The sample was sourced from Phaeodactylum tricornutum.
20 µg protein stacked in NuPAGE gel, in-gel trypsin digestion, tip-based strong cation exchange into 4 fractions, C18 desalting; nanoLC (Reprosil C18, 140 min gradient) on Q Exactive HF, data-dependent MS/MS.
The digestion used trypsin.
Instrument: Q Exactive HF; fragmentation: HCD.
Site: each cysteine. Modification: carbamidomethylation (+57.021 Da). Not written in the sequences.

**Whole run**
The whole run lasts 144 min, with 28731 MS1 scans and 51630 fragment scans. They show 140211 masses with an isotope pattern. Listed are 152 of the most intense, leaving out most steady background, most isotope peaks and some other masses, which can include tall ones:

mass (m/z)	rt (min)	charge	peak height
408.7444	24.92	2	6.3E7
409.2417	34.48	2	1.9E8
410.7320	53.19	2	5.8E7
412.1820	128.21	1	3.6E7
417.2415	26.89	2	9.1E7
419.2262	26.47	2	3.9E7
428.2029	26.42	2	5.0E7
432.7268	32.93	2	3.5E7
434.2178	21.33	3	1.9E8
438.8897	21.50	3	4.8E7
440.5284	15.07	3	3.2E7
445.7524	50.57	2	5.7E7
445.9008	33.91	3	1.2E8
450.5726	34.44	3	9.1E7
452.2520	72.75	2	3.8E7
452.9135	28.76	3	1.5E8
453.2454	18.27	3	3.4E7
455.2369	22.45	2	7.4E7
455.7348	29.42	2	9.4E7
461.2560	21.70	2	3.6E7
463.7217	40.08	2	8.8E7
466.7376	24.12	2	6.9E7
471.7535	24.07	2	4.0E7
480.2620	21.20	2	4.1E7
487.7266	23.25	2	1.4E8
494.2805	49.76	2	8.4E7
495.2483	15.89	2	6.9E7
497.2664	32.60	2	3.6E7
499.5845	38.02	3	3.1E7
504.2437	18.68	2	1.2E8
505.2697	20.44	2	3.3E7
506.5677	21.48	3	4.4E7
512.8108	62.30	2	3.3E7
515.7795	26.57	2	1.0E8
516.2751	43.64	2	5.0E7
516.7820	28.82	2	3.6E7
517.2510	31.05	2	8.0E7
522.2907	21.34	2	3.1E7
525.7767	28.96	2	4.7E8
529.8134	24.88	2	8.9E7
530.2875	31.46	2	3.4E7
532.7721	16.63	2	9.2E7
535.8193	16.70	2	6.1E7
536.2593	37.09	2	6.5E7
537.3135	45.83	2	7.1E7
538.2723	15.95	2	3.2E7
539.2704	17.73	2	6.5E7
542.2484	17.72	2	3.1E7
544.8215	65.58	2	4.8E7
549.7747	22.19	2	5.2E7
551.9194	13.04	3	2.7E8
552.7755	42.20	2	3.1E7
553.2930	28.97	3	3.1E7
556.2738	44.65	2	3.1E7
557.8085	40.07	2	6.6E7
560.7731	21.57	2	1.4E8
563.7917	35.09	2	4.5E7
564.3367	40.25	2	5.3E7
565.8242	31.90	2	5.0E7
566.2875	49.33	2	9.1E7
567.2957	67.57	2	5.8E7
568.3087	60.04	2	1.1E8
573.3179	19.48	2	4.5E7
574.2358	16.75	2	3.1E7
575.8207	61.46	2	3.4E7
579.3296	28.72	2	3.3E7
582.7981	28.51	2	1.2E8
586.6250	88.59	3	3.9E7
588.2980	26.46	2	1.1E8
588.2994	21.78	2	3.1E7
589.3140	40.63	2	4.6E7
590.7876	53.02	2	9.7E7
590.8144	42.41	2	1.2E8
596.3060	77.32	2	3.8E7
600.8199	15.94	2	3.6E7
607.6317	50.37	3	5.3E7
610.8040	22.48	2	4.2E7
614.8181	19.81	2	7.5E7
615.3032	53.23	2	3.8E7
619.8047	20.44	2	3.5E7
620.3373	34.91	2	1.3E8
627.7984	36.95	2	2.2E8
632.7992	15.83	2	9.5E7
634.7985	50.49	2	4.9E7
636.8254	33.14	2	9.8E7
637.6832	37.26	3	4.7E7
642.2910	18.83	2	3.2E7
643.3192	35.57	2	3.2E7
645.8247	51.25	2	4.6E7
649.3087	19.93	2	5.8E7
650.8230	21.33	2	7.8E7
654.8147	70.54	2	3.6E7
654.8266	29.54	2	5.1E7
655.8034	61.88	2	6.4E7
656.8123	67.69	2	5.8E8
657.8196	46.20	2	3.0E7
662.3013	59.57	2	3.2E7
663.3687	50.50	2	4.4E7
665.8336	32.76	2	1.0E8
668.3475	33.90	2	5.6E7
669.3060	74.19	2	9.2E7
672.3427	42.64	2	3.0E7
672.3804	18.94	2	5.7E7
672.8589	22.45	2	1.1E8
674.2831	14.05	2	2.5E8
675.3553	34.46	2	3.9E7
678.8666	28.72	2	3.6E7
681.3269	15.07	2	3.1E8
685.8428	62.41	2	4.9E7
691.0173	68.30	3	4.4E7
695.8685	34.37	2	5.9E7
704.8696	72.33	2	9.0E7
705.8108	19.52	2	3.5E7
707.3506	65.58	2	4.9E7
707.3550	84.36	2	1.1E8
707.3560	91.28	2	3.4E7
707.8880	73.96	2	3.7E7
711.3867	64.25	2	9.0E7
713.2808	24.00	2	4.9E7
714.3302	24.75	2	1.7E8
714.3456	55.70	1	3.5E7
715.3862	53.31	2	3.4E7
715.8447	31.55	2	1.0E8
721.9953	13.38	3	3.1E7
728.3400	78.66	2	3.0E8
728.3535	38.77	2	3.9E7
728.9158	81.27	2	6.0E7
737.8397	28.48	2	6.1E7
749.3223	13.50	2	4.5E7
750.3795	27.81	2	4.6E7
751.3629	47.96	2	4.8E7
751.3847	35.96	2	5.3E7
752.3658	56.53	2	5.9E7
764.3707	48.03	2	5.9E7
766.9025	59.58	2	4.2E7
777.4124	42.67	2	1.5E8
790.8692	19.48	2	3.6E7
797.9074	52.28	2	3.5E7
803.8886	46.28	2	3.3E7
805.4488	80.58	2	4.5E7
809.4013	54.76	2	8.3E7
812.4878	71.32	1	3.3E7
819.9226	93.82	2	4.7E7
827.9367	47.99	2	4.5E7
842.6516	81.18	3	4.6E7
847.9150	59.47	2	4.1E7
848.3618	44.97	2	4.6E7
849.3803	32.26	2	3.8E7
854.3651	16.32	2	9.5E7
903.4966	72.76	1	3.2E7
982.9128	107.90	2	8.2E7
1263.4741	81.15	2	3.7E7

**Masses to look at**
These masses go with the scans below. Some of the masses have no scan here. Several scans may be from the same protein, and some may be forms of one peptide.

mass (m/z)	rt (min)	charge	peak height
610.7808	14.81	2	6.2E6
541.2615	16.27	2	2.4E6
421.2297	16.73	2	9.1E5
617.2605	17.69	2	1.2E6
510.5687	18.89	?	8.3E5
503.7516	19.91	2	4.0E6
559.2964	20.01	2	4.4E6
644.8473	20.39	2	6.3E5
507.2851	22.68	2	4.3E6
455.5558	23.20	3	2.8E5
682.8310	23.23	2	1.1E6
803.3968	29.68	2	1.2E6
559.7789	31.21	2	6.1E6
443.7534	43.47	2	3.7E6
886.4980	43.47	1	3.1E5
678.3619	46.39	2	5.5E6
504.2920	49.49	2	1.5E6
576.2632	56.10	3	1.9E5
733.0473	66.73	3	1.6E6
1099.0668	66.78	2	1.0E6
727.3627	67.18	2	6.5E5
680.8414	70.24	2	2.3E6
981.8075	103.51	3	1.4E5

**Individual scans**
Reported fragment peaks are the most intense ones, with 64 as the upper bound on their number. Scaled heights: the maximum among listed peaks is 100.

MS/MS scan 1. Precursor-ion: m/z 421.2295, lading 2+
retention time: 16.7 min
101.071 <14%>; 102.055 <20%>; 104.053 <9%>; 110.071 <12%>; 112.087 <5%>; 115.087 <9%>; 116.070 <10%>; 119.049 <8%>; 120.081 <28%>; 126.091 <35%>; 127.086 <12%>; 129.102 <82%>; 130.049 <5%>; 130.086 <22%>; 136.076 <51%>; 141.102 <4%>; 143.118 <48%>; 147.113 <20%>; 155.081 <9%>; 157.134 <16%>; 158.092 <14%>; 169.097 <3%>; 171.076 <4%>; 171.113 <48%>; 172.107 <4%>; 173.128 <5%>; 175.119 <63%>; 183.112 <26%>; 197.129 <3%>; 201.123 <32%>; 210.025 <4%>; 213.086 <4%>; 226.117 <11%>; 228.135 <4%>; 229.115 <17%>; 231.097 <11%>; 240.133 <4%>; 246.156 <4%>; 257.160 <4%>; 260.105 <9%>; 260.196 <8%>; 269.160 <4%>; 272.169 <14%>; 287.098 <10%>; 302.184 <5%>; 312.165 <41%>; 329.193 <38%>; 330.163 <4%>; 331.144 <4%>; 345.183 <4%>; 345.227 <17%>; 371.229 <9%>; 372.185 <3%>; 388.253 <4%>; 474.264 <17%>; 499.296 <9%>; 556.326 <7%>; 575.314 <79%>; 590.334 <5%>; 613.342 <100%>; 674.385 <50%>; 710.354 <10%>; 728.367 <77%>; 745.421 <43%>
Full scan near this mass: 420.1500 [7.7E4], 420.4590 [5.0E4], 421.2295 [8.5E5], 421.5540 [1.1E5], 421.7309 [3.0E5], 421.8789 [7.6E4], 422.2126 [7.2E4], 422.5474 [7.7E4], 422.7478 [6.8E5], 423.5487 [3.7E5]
Suggested sequence: IDGGGIPGR
Reliability: secure
Other candidates: none
Matched peaks: 175.119 is y1, 329.193 is y3, 499.296 is y5, 613.342 is y7, 728.367 is y8, 229.115 is b2, 158.092 is y1-NH3, 312.165 is y3-NH3, 710.354 is y8-H2O, 201.123 is a2, 228.135 is internal-GGI, 287.098 is internal-DGGG, 112.087 is imm. R-NH3

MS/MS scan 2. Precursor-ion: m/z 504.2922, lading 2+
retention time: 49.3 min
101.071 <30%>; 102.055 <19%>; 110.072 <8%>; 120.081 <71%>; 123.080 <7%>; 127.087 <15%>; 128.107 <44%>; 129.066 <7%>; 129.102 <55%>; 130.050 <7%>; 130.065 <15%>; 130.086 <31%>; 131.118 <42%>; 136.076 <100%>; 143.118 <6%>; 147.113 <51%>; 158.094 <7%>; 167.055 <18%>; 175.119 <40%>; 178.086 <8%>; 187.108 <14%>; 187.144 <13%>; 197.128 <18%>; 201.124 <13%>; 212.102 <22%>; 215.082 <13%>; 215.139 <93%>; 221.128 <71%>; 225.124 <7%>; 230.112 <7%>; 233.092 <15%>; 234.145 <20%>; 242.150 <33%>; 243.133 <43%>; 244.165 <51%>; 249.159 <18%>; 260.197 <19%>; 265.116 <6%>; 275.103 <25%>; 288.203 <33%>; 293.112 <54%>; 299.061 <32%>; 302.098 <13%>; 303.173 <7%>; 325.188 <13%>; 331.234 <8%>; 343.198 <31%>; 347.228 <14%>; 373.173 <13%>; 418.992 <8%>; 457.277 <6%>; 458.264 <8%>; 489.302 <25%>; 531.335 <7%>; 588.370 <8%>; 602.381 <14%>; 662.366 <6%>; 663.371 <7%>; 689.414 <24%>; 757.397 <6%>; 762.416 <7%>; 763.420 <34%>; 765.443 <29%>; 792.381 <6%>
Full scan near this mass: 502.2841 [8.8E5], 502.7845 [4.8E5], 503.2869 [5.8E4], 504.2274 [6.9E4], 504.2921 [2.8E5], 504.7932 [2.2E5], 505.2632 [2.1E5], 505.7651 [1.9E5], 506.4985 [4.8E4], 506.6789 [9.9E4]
Suggested sequence: LEYLGTALK
Reliability: secure
Other candidates: none
Matched peaks: 147.113 is y1, 260.197 is y2, 331.234 is y3, 489.302 is y5, 602.381 is y6, 765.443 is y7, 243.133 is b2, 129.102 is y1-H2O, 130.086 is y1-NH3, 225.124 is b2-H2O, 215.139 is a2, 212.102 is internal-GTA-H2O, 230.112 is internal-GTA, 343.198 is internal-LGTA, 102.055 is imm. E, 136.076 is imm. Y

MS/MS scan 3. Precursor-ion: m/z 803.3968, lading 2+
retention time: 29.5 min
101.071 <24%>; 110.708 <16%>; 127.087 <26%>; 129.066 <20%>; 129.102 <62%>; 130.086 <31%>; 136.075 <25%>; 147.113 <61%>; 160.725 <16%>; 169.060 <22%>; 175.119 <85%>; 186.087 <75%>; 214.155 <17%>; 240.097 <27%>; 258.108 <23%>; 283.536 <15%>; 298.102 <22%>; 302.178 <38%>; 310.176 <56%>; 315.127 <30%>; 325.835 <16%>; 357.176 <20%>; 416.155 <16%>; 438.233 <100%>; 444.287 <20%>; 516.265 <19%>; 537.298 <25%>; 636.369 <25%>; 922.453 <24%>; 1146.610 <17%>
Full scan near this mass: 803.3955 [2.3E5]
Suggested sequence: ANEQLQNGDVVGAYK
Reliability: secure
Other candidates: none
Matched peaks: 147.113 is y1, 310.176 is y2, 438.233 is y4, 537.298 is y5, 636.369 is y6, 922.453 is y9, 186.087 is b2, 315.127 is b3, 129.102 is y1-H2O, 130.086 is y1-NH3, 169.060 is b2-NH3, 298.102 is b3-NH3, 129.066 is internal-GA, 240.097 is internal-EQ-H2O, 258.108 is internal-EQ, 101.071 is imm. Q, 136.075 is imm. Y

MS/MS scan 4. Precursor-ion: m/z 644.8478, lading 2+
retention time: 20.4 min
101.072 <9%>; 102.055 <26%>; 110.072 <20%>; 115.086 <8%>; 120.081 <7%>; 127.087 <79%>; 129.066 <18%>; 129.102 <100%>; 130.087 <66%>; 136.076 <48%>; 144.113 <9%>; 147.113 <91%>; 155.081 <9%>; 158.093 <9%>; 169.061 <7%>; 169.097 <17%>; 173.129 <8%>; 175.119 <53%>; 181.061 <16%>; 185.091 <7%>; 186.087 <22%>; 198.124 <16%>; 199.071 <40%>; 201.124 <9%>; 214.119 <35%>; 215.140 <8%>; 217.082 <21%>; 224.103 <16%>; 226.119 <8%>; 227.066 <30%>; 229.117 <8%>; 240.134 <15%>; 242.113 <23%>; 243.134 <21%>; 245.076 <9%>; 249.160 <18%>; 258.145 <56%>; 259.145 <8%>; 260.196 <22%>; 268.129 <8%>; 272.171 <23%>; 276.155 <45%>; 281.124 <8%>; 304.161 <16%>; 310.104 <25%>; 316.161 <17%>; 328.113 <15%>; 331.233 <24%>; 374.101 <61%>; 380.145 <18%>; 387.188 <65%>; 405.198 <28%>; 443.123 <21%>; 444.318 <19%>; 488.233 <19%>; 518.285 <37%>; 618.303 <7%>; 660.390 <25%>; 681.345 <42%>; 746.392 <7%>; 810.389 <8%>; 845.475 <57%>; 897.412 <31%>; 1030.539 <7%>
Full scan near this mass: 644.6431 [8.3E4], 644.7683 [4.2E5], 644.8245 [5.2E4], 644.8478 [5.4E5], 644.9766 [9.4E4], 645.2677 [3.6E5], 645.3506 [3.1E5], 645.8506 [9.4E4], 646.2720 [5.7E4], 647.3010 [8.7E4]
Suggested sequence: K[+43.0058]SGQGQSELALK
Reliability: probable
Other candidates: none
Matched peaks: 147.113 is y1, 260.196 is y2, 331.233 is y3, 444.318 is y4, 660.390 is y6, 845.475 is y8, 1030.539 is y10, 316.161 is b3, 129.102 is y1-H2O, 130.087 is y1-NH3, 242.113 is b2-NH3, 144.113 is a1, 101.072 is imm. Q, 102.055 is imm. E

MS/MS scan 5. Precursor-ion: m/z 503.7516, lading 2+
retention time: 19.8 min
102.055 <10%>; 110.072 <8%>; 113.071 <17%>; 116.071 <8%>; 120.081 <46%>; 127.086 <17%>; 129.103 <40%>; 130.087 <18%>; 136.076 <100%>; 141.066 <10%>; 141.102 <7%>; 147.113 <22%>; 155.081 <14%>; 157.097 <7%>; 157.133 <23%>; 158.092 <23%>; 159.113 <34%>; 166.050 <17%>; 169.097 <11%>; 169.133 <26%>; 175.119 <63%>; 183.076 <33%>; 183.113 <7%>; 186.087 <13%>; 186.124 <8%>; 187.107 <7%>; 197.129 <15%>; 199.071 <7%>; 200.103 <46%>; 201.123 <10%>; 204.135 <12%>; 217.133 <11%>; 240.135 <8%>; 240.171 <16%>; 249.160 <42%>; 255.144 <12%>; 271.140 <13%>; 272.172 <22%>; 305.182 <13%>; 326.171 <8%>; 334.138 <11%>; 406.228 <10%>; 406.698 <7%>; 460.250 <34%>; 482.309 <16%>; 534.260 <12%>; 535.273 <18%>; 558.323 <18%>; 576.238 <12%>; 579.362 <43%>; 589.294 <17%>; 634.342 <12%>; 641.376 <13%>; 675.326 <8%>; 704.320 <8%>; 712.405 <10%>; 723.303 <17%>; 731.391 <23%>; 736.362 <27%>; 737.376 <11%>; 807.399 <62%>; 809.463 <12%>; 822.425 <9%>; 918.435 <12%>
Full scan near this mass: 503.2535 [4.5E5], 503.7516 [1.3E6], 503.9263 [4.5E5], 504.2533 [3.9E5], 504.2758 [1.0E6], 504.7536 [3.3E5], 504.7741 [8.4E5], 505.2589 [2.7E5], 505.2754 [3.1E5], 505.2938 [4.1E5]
Suggested sequence: AQAFEGVER
Reliability: secure
Other candidates: none
Matched peaks: 175.119 is y1, 460.250 is y4, 589.294 is y5, 736.362 is y6, 807.399 is y7, 200.103 is b2, 271.140 is b3, 158.092 is y1-NH3, 918.435 is y8-NH3, 183.076 is b2-NH3, 334.138 is internal-FEG, 102.055 is imm. E, 120.081 is imm. F

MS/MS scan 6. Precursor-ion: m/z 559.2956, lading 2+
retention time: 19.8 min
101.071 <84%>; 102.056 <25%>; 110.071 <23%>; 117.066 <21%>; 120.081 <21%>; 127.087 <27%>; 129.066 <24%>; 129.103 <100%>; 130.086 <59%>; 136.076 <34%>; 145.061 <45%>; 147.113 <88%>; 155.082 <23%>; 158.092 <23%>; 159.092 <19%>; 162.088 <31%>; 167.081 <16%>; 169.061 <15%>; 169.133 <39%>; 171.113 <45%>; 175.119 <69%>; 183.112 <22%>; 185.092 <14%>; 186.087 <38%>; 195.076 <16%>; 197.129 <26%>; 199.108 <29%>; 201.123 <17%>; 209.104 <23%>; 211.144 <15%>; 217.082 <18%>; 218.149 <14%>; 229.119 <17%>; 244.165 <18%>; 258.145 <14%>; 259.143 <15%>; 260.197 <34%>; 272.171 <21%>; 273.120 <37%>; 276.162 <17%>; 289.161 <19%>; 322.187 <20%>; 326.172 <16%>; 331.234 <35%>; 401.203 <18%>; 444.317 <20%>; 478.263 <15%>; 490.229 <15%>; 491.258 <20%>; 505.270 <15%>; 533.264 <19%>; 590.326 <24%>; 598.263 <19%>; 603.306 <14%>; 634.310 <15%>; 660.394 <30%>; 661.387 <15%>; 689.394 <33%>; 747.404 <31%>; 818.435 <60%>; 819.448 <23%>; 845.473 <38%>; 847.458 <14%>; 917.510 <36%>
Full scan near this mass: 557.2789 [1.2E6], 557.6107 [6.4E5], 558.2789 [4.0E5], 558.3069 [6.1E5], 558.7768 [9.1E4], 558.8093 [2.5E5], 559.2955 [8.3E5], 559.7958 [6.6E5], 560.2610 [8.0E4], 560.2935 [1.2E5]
Compared with scan 4, this peptide measures about 171.10 Da lighter. The peaks in common include that scan's y1, y2, y3, y4, y6 and y8. Shifted by that mass: that scan's b3 to 145.061 (b2 here).
Suggested sequence: SGQGQSELALK
Reliability: secure
Other candidates: none
Matched peaks: 147.113 is y1, 260.197 is y2, 331.234 is y3, 444.317 is y4, 660.394 is y6, 845.473 is y8, 145.061 is b2, 273.120 is b3, 129.103 is y1-H2O, 130.086 is y1-NH3, 322.187 is y6-NH3^2+, 478.263 is y9-H2O^2+, 117.066 is a2, 401.203 is internal-SELA, 101.071 is imm. Q, 102.056 is imm. E

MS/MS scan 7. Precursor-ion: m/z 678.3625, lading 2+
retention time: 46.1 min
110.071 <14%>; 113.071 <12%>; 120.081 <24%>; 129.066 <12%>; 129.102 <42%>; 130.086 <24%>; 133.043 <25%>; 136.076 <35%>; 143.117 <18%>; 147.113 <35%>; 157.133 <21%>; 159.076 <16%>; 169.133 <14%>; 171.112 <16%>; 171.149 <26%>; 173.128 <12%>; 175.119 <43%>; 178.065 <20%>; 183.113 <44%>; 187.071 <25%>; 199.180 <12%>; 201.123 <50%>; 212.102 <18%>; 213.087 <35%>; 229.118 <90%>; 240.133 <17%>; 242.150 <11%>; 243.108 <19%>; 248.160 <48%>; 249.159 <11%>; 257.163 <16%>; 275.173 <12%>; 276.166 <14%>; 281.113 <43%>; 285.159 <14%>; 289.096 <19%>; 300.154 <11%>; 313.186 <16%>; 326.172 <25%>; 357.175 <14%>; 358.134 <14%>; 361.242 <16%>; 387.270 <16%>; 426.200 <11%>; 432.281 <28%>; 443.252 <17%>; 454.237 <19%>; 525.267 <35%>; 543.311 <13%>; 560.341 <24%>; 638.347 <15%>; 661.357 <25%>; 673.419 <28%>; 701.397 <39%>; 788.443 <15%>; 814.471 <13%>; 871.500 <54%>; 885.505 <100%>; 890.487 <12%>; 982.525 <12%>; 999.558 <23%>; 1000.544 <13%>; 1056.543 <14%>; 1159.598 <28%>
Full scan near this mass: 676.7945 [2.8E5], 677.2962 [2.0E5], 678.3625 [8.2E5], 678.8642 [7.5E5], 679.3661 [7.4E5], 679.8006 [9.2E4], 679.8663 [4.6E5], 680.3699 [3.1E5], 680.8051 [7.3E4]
Suggested sequence: LDAGNPDIQALTK
Reliability: secure
Other candidates: none
Matched peaks: 147.113 is y1, 248.160 is y2, 361.242 is y3, 432.281 is y4, 560.341 is y5, 673.419 is y6, 788.443 is y7, 885.505 is y8, 443.252 is y8^2+, 999.558 is y9, 229.118 is b2, 300.154 is b3, 357.175 is b4, 129.102 is y1-H2O, 130.086 is y1-NH3, 543.311 is y5-NH3, 982.525 is y9-NH3, 201.123 is a2, 243.108 is internal-AGN, 313.186 is internal-IQA, 326.172 is internal-PDI, 358.134 is internal-DAGN, 525.267 is internal-PDIQA, 638.347 is internal-PDIQAL

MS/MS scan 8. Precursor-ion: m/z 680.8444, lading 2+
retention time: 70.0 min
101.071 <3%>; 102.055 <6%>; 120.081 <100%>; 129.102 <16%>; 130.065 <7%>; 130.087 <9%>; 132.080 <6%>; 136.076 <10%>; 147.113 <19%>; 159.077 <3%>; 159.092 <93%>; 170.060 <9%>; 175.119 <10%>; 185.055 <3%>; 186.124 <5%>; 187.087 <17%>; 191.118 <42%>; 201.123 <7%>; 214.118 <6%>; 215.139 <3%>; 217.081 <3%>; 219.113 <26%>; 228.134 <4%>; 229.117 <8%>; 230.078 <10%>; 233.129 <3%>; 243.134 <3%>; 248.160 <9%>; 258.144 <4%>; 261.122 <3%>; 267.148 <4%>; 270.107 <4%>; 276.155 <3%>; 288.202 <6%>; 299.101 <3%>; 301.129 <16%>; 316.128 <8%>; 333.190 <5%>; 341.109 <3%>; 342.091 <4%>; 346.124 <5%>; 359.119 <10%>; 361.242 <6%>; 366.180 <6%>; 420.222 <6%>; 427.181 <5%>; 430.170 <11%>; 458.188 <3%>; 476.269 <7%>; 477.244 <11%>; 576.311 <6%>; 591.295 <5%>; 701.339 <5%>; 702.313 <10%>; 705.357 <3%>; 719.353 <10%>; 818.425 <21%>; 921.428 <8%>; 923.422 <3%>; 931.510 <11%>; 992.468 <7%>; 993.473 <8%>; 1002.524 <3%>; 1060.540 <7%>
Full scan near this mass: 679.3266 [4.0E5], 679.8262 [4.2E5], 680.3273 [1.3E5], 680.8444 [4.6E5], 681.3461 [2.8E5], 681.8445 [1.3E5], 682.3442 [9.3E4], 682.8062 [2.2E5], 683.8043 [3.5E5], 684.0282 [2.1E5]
Suggested sequence: GGWELVQDDLTK
Reliability: probable
Other candidates: none
Matched peaks: 147.113 is y1, 248.160 is y2, 361.242 is y3, 476.269 is y4, 591.295 is y5, 719.353 is y6, 818.425 is y7, 931.510 is y8, 1060.540 is y9, 301.129 is b3, 430.170 is b4, 129.102 is y1-H2O, 130.087 is y1-NH3, 701.339 is y6-H2O, 359.119 is internal-QDD, 458.188 is internal-VQDD, 101.071 is imm. Q, 102.055 is imm. E, 159.092 is imm. W
Likely interfering peptide: AFFASEEVGSWK/2 at m/z 679.33, with 219.113 is b2, 333.190 is y2, 366.180 is b3, 420.222 is y3, 477.244 is y4, 576.311 is y5, 705.357 is y6, 921.428 is y8, 992.468 is y9

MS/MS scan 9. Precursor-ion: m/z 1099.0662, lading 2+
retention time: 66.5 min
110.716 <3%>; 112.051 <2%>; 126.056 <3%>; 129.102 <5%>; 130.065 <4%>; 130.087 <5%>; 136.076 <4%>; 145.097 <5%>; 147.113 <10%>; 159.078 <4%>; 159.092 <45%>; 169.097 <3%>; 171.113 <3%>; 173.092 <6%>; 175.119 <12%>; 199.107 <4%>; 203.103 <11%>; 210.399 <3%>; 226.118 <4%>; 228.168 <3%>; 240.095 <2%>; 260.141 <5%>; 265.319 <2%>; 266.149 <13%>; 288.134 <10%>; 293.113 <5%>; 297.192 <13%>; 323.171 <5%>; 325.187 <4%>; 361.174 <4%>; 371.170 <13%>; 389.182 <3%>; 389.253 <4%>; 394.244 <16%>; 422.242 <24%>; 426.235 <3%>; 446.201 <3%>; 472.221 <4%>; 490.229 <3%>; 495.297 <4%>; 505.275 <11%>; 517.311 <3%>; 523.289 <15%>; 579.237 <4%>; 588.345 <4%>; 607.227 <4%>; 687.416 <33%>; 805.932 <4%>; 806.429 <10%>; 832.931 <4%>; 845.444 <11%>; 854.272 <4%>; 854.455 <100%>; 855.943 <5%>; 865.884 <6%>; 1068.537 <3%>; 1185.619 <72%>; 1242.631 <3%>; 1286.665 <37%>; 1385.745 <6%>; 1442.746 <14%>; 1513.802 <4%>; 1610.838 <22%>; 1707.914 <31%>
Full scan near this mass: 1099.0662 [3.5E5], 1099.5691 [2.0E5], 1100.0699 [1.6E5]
Suggested sequence: TTWTPPAGVTPSQADVAQTIR
Reliability: secure
Other candidates: none
Matched peaks: 175.119 is y1, 389.253 is y3, 517.311 is y4, 588.345 is y5, 687.416 is y6, 1185.619 is y11, 1286.665 is y12, 1385.745 is y13, 1442.746 is y14, 1513.802 is y15, 1610.838 is y16, 805.932 is y16^2+, 1707.914 is y17, 854.455 is y17^2+, 203.103 is b2, 389.182 is b3, 490.229 is b4, 845.444 is y17-H2O^2+, 371.170 is b3-H2O, 472.221 is b4-H2O, 169.097 is internal-PA, 171.113 is internal-VA, 199.107 is internal-TP, 226.118 is internal-PAG, 260.141 is internal-TW-CO, 266.149 is internal-PPA, 288.134 is internal-TW, 323.171 is internal-PPAG, 325.187 is internal-PAGV, 422.242 is internal-PPAGV, 426.235 is internal-PAGVT, 523.289 is internal-PPAGVT, 159.092 is imm. W

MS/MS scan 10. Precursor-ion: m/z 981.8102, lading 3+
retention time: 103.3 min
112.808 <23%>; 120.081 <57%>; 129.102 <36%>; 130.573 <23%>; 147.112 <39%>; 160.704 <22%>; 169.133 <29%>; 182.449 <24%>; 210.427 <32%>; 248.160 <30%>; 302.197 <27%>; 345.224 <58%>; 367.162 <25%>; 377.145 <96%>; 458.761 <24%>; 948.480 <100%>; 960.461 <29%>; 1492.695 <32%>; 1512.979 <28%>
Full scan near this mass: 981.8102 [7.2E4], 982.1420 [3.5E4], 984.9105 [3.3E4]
Suggested sequence: no reliable match

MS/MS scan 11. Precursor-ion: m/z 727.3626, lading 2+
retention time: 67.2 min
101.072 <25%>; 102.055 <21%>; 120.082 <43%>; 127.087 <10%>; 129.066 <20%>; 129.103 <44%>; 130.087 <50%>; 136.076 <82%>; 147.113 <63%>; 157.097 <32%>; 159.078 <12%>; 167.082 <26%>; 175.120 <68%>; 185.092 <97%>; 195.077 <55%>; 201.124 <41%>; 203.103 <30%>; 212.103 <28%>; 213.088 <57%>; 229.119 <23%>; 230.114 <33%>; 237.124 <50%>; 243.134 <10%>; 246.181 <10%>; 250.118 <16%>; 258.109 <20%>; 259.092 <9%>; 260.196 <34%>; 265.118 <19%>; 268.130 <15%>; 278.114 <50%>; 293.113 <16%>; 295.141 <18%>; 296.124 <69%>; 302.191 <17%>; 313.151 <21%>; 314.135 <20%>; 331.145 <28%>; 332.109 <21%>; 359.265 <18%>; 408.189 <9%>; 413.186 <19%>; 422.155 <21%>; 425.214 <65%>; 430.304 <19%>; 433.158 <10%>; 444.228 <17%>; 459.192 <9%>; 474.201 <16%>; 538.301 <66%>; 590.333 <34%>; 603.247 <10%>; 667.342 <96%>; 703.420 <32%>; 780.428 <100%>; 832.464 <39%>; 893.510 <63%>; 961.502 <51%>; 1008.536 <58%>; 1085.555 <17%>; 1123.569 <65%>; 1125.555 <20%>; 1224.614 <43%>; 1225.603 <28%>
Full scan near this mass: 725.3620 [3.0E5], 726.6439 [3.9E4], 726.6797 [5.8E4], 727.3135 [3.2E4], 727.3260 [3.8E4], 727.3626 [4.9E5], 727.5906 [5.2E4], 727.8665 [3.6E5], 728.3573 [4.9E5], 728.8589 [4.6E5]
Suggested sequence: GATTDDLLEISYR
Reliability: secure
Other candidates: none
Matched peaks: 175.120 is y1, 425.214 is y3, 538.301 is y4, 667.342 is y5, 780.428 is y6, 893.510 is y7, 1008.536 is y8, 1123.569 is y9, 1224.614 is y10, 129.066 is b2, 230.114 is b3, 408.189 is y3-NH3, 212.103 is b3-H2O, 313.151 is b4-H2O, 101.072 is a2, 332.109 is internal-TDD, 433.158 is internal-TTDD, 102.055 is imm. E, 136.076 is imm. Y

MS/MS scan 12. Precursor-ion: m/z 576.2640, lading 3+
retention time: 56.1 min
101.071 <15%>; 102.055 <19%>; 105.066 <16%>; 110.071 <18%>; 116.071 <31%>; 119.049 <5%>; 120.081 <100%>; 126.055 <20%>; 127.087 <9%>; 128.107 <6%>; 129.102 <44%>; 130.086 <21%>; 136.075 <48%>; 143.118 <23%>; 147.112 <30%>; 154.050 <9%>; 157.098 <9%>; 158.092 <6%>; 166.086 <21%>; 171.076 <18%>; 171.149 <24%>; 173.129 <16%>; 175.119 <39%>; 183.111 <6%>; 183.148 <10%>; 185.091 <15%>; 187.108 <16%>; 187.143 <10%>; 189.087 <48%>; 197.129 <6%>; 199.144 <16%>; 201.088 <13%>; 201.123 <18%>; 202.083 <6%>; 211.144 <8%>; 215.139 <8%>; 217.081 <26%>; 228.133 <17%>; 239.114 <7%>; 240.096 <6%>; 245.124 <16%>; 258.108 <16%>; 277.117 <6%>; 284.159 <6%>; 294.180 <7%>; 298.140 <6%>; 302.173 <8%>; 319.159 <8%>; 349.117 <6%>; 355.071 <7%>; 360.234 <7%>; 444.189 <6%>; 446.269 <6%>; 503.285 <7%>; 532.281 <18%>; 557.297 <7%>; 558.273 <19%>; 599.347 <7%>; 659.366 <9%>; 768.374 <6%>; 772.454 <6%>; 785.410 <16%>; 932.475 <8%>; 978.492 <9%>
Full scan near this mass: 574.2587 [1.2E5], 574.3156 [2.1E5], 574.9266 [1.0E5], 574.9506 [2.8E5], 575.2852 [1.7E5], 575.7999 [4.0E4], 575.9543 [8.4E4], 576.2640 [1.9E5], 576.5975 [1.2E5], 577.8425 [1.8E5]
Suggested sequence: no reliable match

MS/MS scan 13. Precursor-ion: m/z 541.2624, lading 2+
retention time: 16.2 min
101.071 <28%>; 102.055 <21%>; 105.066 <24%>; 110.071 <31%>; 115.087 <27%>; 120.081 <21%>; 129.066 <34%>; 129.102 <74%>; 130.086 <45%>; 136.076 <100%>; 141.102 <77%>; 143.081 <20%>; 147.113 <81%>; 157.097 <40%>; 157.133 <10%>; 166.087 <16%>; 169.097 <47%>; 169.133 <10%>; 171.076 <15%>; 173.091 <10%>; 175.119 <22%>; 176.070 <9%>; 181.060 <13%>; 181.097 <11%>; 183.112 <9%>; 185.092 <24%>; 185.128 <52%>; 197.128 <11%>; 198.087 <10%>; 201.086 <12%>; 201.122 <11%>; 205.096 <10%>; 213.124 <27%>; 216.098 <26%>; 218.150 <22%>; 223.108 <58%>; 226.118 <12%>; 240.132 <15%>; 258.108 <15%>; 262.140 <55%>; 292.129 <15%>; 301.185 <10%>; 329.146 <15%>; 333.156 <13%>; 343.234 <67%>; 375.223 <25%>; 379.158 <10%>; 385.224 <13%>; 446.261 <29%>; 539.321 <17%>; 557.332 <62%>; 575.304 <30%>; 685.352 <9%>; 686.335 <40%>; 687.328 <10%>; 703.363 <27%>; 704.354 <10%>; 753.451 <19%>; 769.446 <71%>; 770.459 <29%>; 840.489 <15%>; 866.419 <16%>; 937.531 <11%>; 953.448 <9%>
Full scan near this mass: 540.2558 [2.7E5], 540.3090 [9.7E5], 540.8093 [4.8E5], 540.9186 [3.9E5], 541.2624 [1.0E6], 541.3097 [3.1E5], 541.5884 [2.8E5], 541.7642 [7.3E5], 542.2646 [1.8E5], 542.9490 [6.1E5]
Suggested sequence: AGSYQEAIDK
Reliability: secure
Other candidates: none
Matched peaks: 147.113 is y1, 262.140 is y2, 375.223 is y3, 446.261 is y4, 575.304 is y5, 703.363 is y6, 866.419 is y7, 953.448 is y8, 129.066 is b2, 216.098 is b3, 379.158 is b4, 129.102 is y1-H2O, 130.086 is y1-NH3, 685.352 is y6-H2O, 686.335 is y6-NH3, 198.087 is b3-H2O, 101.071 is a2, 329.146 is internal-QEA, 102.055 is imm. E, 136.076 is imm. Y

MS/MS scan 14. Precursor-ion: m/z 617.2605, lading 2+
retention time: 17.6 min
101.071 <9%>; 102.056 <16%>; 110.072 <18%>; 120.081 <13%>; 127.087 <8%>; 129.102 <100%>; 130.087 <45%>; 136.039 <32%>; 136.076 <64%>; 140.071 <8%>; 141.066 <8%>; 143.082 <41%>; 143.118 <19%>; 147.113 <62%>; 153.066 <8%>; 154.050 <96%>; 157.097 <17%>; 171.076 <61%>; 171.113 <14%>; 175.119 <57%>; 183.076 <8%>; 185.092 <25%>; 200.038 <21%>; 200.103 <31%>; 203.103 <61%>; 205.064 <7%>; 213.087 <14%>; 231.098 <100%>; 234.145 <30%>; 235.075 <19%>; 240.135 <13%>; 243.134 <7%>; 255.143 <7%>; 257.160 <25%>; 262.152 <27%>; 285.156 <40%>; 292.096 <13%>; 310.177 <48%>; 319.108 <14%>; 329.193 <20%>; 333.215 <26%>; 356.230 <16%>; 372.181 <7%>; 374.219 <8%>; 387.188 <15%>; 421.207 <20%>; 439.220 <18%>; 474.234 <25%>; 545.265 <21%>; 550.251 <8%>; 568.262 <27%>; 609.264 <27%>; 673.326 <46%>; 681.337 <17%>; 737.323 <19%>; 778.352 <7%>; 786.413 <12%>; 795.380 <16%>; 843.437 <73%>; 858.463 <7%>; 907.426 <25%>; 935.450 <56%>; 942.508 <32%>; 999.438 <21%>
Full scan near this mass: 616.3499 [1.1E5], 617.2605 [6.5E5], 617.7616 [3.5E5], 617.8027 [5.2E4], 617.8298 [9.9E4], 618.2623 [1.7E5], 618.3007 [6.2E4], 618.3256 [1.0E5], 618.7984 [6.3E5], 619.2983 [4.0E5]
Suggested sequence: SM[+15.9949]GM[+15.9949]NLEEYK
Reliability: secure
Other candidates: none
Matched peaks: 147.113 is y1, 310.177 is y2, 439.220 is y3, 568.262 is y4, 681.337 is y5, 795.380 is y6, 999.438 is y8, 235.075 is b2, 292.096 is b3, 129.102 is y1-H2O, 130.087 is y1-NH3, 421.207 is y3-H2O, 550.251 is y4-H2O, 778.352 is y6-NH3, 935.450 is y8-CH4SO, 171.076 is b2-CH4SO, 319.108 is internal-GM[+15.9949]N, 102.056 is imm. E, 136.076 is imm. Y

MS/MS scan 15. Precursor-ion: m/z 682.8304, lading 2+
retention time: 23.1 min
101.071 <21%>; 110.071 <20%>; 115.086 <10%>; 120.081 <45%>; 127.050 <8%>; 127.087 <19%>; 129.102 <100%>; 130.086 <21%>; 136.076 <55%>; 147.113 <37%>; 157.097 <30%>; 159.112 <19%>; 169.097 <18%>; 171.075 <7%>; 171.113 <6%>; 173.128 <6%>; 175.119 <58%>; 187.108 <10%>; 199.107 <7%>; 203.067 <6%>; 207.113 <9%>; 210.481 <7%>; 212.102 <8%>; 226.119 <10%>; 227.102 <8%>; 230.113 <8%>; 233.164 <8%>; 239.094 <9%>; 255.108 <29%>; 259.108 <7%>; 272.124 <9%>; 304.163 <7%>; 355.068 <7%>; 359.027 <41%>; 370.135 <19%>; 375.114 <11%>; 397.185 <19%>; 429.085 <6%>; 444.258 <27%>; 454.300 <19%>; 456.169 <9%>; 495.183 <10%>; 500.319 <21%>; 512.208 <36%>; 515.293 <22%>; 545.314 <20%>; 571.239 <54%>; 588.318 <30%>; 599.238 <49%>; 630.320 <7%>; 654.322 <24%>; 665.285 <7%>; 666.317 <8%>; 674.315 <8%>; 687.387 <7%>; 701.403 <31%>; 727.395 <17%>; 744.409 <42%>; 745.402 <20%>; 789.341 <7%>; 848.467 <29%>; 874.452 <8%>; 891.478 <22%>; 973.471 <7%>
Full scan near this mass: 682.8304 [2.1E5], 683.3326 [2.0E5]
Suggested sequence: VGDSDFGVNQK[+43.0058]R
Reliability: probable
Other candidates: none
Matched peaks: 175.119 is y1, 588.318 is y4, 687.387 is y5, 744.409 is y6, 891.478 is y7, 157.097 is b2, 272.124 is b3, 874.452 is y7-NH3, 456.169 is b5-H2O, 129.102 is a2, 674.315 is prec-NH3^2+, 304.163 is internal-FGV, 375.114 is internal-GDSD, 101.071 is imm. Q, 120.081 is imm. F

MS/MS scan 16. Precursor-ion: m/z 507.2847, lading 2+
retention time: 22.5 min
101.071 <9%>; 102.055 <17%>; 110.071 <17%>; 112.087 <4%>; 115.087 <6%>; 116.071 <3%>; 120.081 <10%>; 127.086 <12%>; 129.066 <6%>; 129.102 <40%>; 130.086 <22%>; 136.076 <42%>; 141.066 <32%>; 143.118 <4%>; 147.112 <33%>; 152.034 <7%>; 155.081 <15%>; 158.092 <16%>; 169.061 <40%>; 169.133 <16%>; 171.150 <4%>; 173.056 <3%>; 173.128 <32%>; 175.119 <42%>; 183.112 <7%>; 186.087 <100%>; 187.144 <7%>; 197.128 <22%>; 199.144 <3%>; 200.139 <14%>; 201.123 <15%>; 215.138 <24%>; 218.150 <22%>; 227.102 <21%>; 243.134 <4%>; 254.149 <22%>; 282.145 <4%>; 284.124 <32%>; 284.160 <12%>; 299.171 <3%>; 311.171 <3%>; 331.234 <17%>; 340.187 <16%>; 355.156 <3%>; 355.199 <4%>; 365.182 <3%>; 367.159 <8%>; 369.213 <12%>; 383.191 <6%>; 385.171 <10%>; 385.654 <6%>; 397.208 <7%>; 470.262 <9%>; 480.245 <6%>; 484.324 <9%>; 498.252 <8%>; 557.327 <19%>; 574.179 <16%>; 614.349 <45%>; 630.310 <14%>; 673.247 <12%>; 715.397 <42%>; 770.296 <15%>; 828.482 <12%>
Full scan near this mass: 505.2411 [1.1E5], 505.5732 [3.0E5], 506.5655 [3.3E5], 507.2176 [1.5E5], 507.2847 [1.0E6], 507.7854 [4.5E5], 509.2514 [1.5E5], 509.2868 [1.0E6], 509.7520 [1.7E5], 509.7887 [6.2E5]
Suggested sequence: ANLTGPEIAK
Reliability: secure
Other candidates: none
Matched peaks: 147.112 is y1, 218.150 is y2, 331.234 is y3, 557.327 is y5, 614.349 is y6, 715.397 is y7, 828.482 is y8, 186.087 is b2, 299.171 is b3, 129.102 is y1-H2O, 130.086 is y1-NH3, 200.139 is y2-H2O, 201.123 is y2-NH3, 169.061 is b2-NH3, 282.145 is b3-NH3, 383.191 is b4-NH3, 158.092 is a2, 284.124 is internal-GPE, 340.187 is internal-PEI, 369.213 is internal-LTGP, 385.171 is internal-TGPE, 397.208 is internal-GPEI, 102.055 is imm. E

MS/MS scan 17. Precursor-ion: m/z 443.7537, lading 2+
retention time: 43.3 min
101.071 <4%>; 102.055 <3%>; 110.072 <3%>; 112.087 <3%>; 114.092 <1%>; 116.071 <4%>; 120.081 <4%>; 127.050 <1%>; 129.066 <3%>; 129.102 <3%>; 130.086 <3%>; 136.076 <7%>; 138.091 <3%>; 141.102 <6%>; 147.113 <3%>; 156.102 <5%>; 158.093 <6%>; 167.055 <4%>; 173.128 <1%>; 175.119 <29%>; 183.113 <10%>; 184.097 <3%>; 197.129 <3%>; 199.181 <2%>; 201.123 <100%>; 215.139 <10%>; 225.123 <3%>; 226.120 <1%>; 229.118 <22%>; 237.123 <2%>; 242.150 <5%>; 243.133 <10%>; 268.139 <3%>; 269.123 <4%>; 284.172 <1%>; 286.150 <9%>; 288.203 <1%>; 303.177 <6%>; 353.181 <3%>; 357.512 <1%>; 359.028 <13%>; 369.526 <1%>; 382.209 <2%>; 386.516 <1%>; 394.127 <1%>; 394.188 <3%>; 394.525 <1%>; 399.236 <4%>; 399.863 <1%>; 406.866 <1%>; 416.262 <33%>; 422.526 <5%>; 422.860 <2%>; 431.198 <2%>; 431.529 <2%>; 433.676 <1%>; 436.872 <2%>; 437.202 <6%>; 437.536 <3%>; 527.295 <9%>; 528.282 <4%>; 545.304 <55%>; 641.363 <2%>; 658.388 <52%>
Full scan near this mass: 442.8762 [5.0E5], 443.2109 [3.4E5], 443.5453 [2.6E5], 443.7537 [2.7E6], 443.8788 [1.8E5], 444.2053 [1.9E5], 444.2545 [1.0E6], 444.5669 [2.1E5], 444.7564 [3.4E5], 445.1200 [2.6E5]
Suggested sequence: DLIELQR
Reliability: secure
Other candidates: none
Matched peaks: 175.119 is y1, 303.177 is y2, 416.262 is y3, 545.304 is y4, 658.388 is y5, 229.118 is b2, 158.093 is y1-NH3, 286.150 is y2-NH3, 399.236 is y3-NH3, 527.295 is y4-H2O, 528.282 is y4-NH3, 641.363 is y5-NH3, 201.123 is a2, 215.139 is internal-IE-CO, 225.123 is internal-IE-H2O, 242.150 is internal-LQ, 243.133 is internal-IE, 101.071 is imm. Q, 102.055 is imm. E, 112.087 is imm. R-NH3

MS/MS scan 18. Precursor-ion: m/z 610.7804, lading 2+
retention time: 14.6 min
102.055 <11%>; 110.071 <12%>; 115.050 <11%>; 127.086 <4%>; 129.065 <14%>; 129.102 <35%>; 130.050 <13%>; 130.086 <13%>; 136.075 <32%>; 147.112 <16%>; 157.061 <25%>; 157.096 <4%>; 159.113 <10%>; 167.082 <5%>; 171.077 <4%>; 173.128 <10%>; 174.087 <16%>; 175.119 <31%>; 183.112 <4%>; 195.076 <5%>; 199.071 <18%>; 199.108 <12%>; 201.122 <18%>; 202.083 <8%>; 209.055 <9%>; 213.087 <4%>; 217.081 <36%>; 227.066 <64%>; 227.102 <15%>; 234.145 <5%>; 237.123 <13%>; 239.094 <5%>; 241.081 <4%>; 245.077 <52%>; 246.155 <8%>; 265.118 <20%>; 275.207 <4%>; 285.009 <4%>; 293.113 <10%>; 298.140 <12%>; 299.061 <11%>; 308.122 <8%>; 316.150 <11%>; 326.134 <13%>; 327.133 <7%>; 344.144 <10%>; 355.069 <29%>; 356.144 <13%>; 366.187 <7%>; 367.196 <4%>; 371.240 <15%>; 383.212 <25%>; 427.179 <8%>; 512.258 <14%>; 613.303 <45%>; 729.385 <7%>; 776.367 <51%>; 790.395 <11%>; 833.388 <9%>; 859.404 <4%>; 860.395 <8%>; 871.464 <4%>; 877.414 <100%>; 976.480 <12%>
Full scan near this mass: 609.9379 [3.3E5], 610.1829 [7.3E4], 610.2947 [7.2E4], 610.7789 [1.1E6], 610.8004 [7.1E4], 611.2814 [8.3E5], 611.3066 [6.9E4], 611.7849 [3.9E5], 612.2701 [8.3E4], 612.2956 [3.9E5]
Suggested sequence: [+42.0106]-DSVTYTEHAR
Reliability: favoured
Other candidates: none
Matched peaks: 175.119 is y1, 246.155 is y2, 383.212 is y3, 512.258 is y4, 613.303 is y5, 776.367 is y6, 877.414 is y7, 976.480 is y8, 245.077 is b2, 344.144 is b3, 366.187 is y3-NH3, 859.404 is y7-H2O, 860.395 is y7-NH3, 227.066 is b2-H2O, 326.134 is b3-H2O, 427.179 is b4-H2O, 130.050 is a1, 217.081 is a2, 316.150 is a3, 173.128 is internal-VT-CO, 183.112 is internal-VT-H2O, 201.122 is internal-VT, 237.123 is internal-TY-CO, 265.118 is internal-TY, 102.055 is imm. E, 110.071 is imm. H, 136.075 is imm. Y

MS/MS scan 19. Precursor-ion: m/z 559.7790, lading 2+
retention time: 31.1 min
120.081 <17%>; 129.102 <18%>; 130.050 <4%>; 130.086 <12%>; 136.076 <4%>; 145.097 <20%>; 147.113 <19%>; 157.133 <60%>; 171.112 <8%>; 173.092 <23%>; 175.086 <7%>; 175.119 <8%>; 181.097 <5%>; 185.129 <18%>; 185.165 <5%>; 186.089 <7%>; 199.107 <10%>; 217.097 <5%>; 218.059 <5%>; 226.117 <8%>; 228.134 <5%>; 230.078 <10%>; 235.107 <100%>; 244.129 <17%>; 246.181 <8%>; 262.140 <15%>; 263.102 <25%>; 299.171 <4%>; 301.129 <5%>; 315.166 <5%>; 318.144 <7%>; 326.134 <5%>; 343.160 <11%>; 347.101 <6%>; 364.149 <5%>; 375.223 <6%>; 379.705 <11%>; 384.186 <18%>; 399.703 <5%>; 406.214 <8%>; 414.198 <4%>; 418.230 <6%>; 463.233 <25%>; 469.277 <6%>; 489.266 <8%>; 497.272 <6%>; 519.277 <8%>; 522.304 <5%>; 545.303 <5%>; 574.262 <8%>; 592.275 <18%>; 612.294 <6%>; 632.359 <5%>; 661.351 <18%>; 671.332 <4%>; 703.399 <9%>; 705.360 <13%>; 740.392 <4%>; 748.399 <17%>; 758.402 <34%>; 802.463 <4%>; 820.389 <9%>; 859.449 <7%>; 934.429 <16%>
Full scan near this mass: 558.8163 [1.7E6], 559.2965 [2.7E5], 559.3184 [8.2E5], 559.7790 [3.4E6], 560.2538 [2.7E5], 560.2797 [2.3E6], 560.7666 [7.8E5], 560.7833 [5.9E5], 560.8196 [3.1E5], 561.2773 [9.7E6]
Suggested sequence: ALNDLEGCVK
Reliability: secure
Other candidates: none
Matched peaks: 147.113 is y1, 246.181 is y2, 406.214 is y3, 463.233 is y4, 592.275 is y5, 705.360 is y6, 820.389 is y7, 934.429 is y8, 185.129 is b2, 299.171 is b3, 414.198 is b4, 129.102 is y1-H2O, 130.086 is y1-NH3, 574.262 is y5-H2O, 157.133 is a2, 343.160 is internal-LND, 347.101 is internal-EGC
Likely interfering peptide: TAAAVALTGVDK/2 at m/z 558.82, with 173.092 is b2, 244.129 is b3, 262.140 is y2, 315.166 is b4, 418.230 is y4, 519.277 is y5, 632.359 is y6, 703.399 is y7, 802.463 is y8

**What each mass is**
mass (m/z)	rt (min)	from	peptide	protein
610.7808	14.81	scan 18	[+42.0106]-DSVTYTEHAR (uncertain)	H4-1b, if the peptide is right
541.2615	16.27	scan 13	AGSYQEAIDK	Uncharacterized protein (A0A8J9X3T6)
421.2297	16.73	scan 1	IDGGGIPGR	peptidylprolyl isomerase (A0A8J9RYM0)
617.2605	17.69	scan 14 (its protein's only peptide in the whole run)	SM[+15.9949]GM[+15.9949]NLEEYK	Uncharacterized protein (A0A8J9WZ33) (rests on one peptide)
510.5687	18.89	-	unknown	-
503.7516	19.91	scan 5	AQAFEGVER	Uncharacterized protein (A0A8J9X3T6)
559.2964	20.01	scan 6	SGQGQSELALK	Uncharacterized protein (A0A8J9X3T6)
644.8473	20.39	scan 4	K[+43.0058]SGQGQSELALK	Uncharacterized protein (A0A8J9X3T6)
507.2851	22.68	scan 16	ANLTGPEIAK	Uncharacterized protein (A0A8J9X3T6)
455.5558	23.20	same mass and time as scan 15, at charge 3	VGDSDFGVNQK[+43.0058]R	DUF1499 domain-containing protein (A0A8J9TL52)
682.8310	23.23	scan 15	VGDSDFGVNQK[+43.0058]R	DUF1499 domain-containing protein (A0A8J9TL52)
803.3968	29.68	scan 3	ANEQLQNGDVVGAYK	Uncharacterized protein (A0A8J9X3T6)
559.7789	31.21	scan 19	ALNDLEGCVK	Uncharacterized protein (A0A8J9X3T6)
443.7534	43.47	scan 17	DLIELQR	Uncharacterized protein (A0A8J9X3T6)
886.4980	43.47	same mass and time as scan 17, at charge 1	DLIELQR	Uncharacterized protein (A0A8J9X3T6)
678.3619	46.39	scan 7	LDAGNPDIQALTK	Uncharacterized protein (A0A8J9X3T6)
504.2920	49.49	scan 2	LEYLGTALK	DUF1499 domain-containing protein (A0A8J9TL52)
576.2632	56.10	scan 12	unknown	-
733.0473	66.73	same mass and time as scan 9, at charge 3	TTWTPPAGVTPSQADVAQTIR	DUF1499 domain-containing protein (A0A8J9TL52)
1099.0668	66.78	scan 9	TTWTPPAGVTPSQADVAQTIR	DUF1499 domain-containing protein (A0A8J9TL52)
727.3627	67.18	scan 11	GATTDDLLEISYR	peptidylprolyl isomerase (A0A8J9RYM0)
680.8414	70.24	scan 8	GGWELVQDDLTK	DUF1499 domain-containing protein (A0A8J9TL52)
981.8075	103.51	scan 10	unknown	-

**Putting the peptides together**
- Scans 1 and 11: 2 peptides of peptidylprolyl isomerase (PTTT1_LOCUS3562, A0A8J9RYM0). These scans cover residues 23-35 and 52-60 of its 137 residues.
- Scans 2, 8, 9 and 15: 4 peptides of DUF1499 domain-containing protein (PTTT1_LOCUS21154, A0A8J9TL52). These scans cover residues 68-88, 105-116 and 164-184 of its 195 residues.
- Scans 3, 4, 5, 6, 7, 13, 16, 17 and 19: 9 peptides of Uncharacterized protein (PTTT1_LOCUS17549, A0A8J9X3T6). These scans cover residues 19-28, 86-95, 116-122, 133-147, 155-167, 182-191, 219-230 and 270-278 of its 304 residues.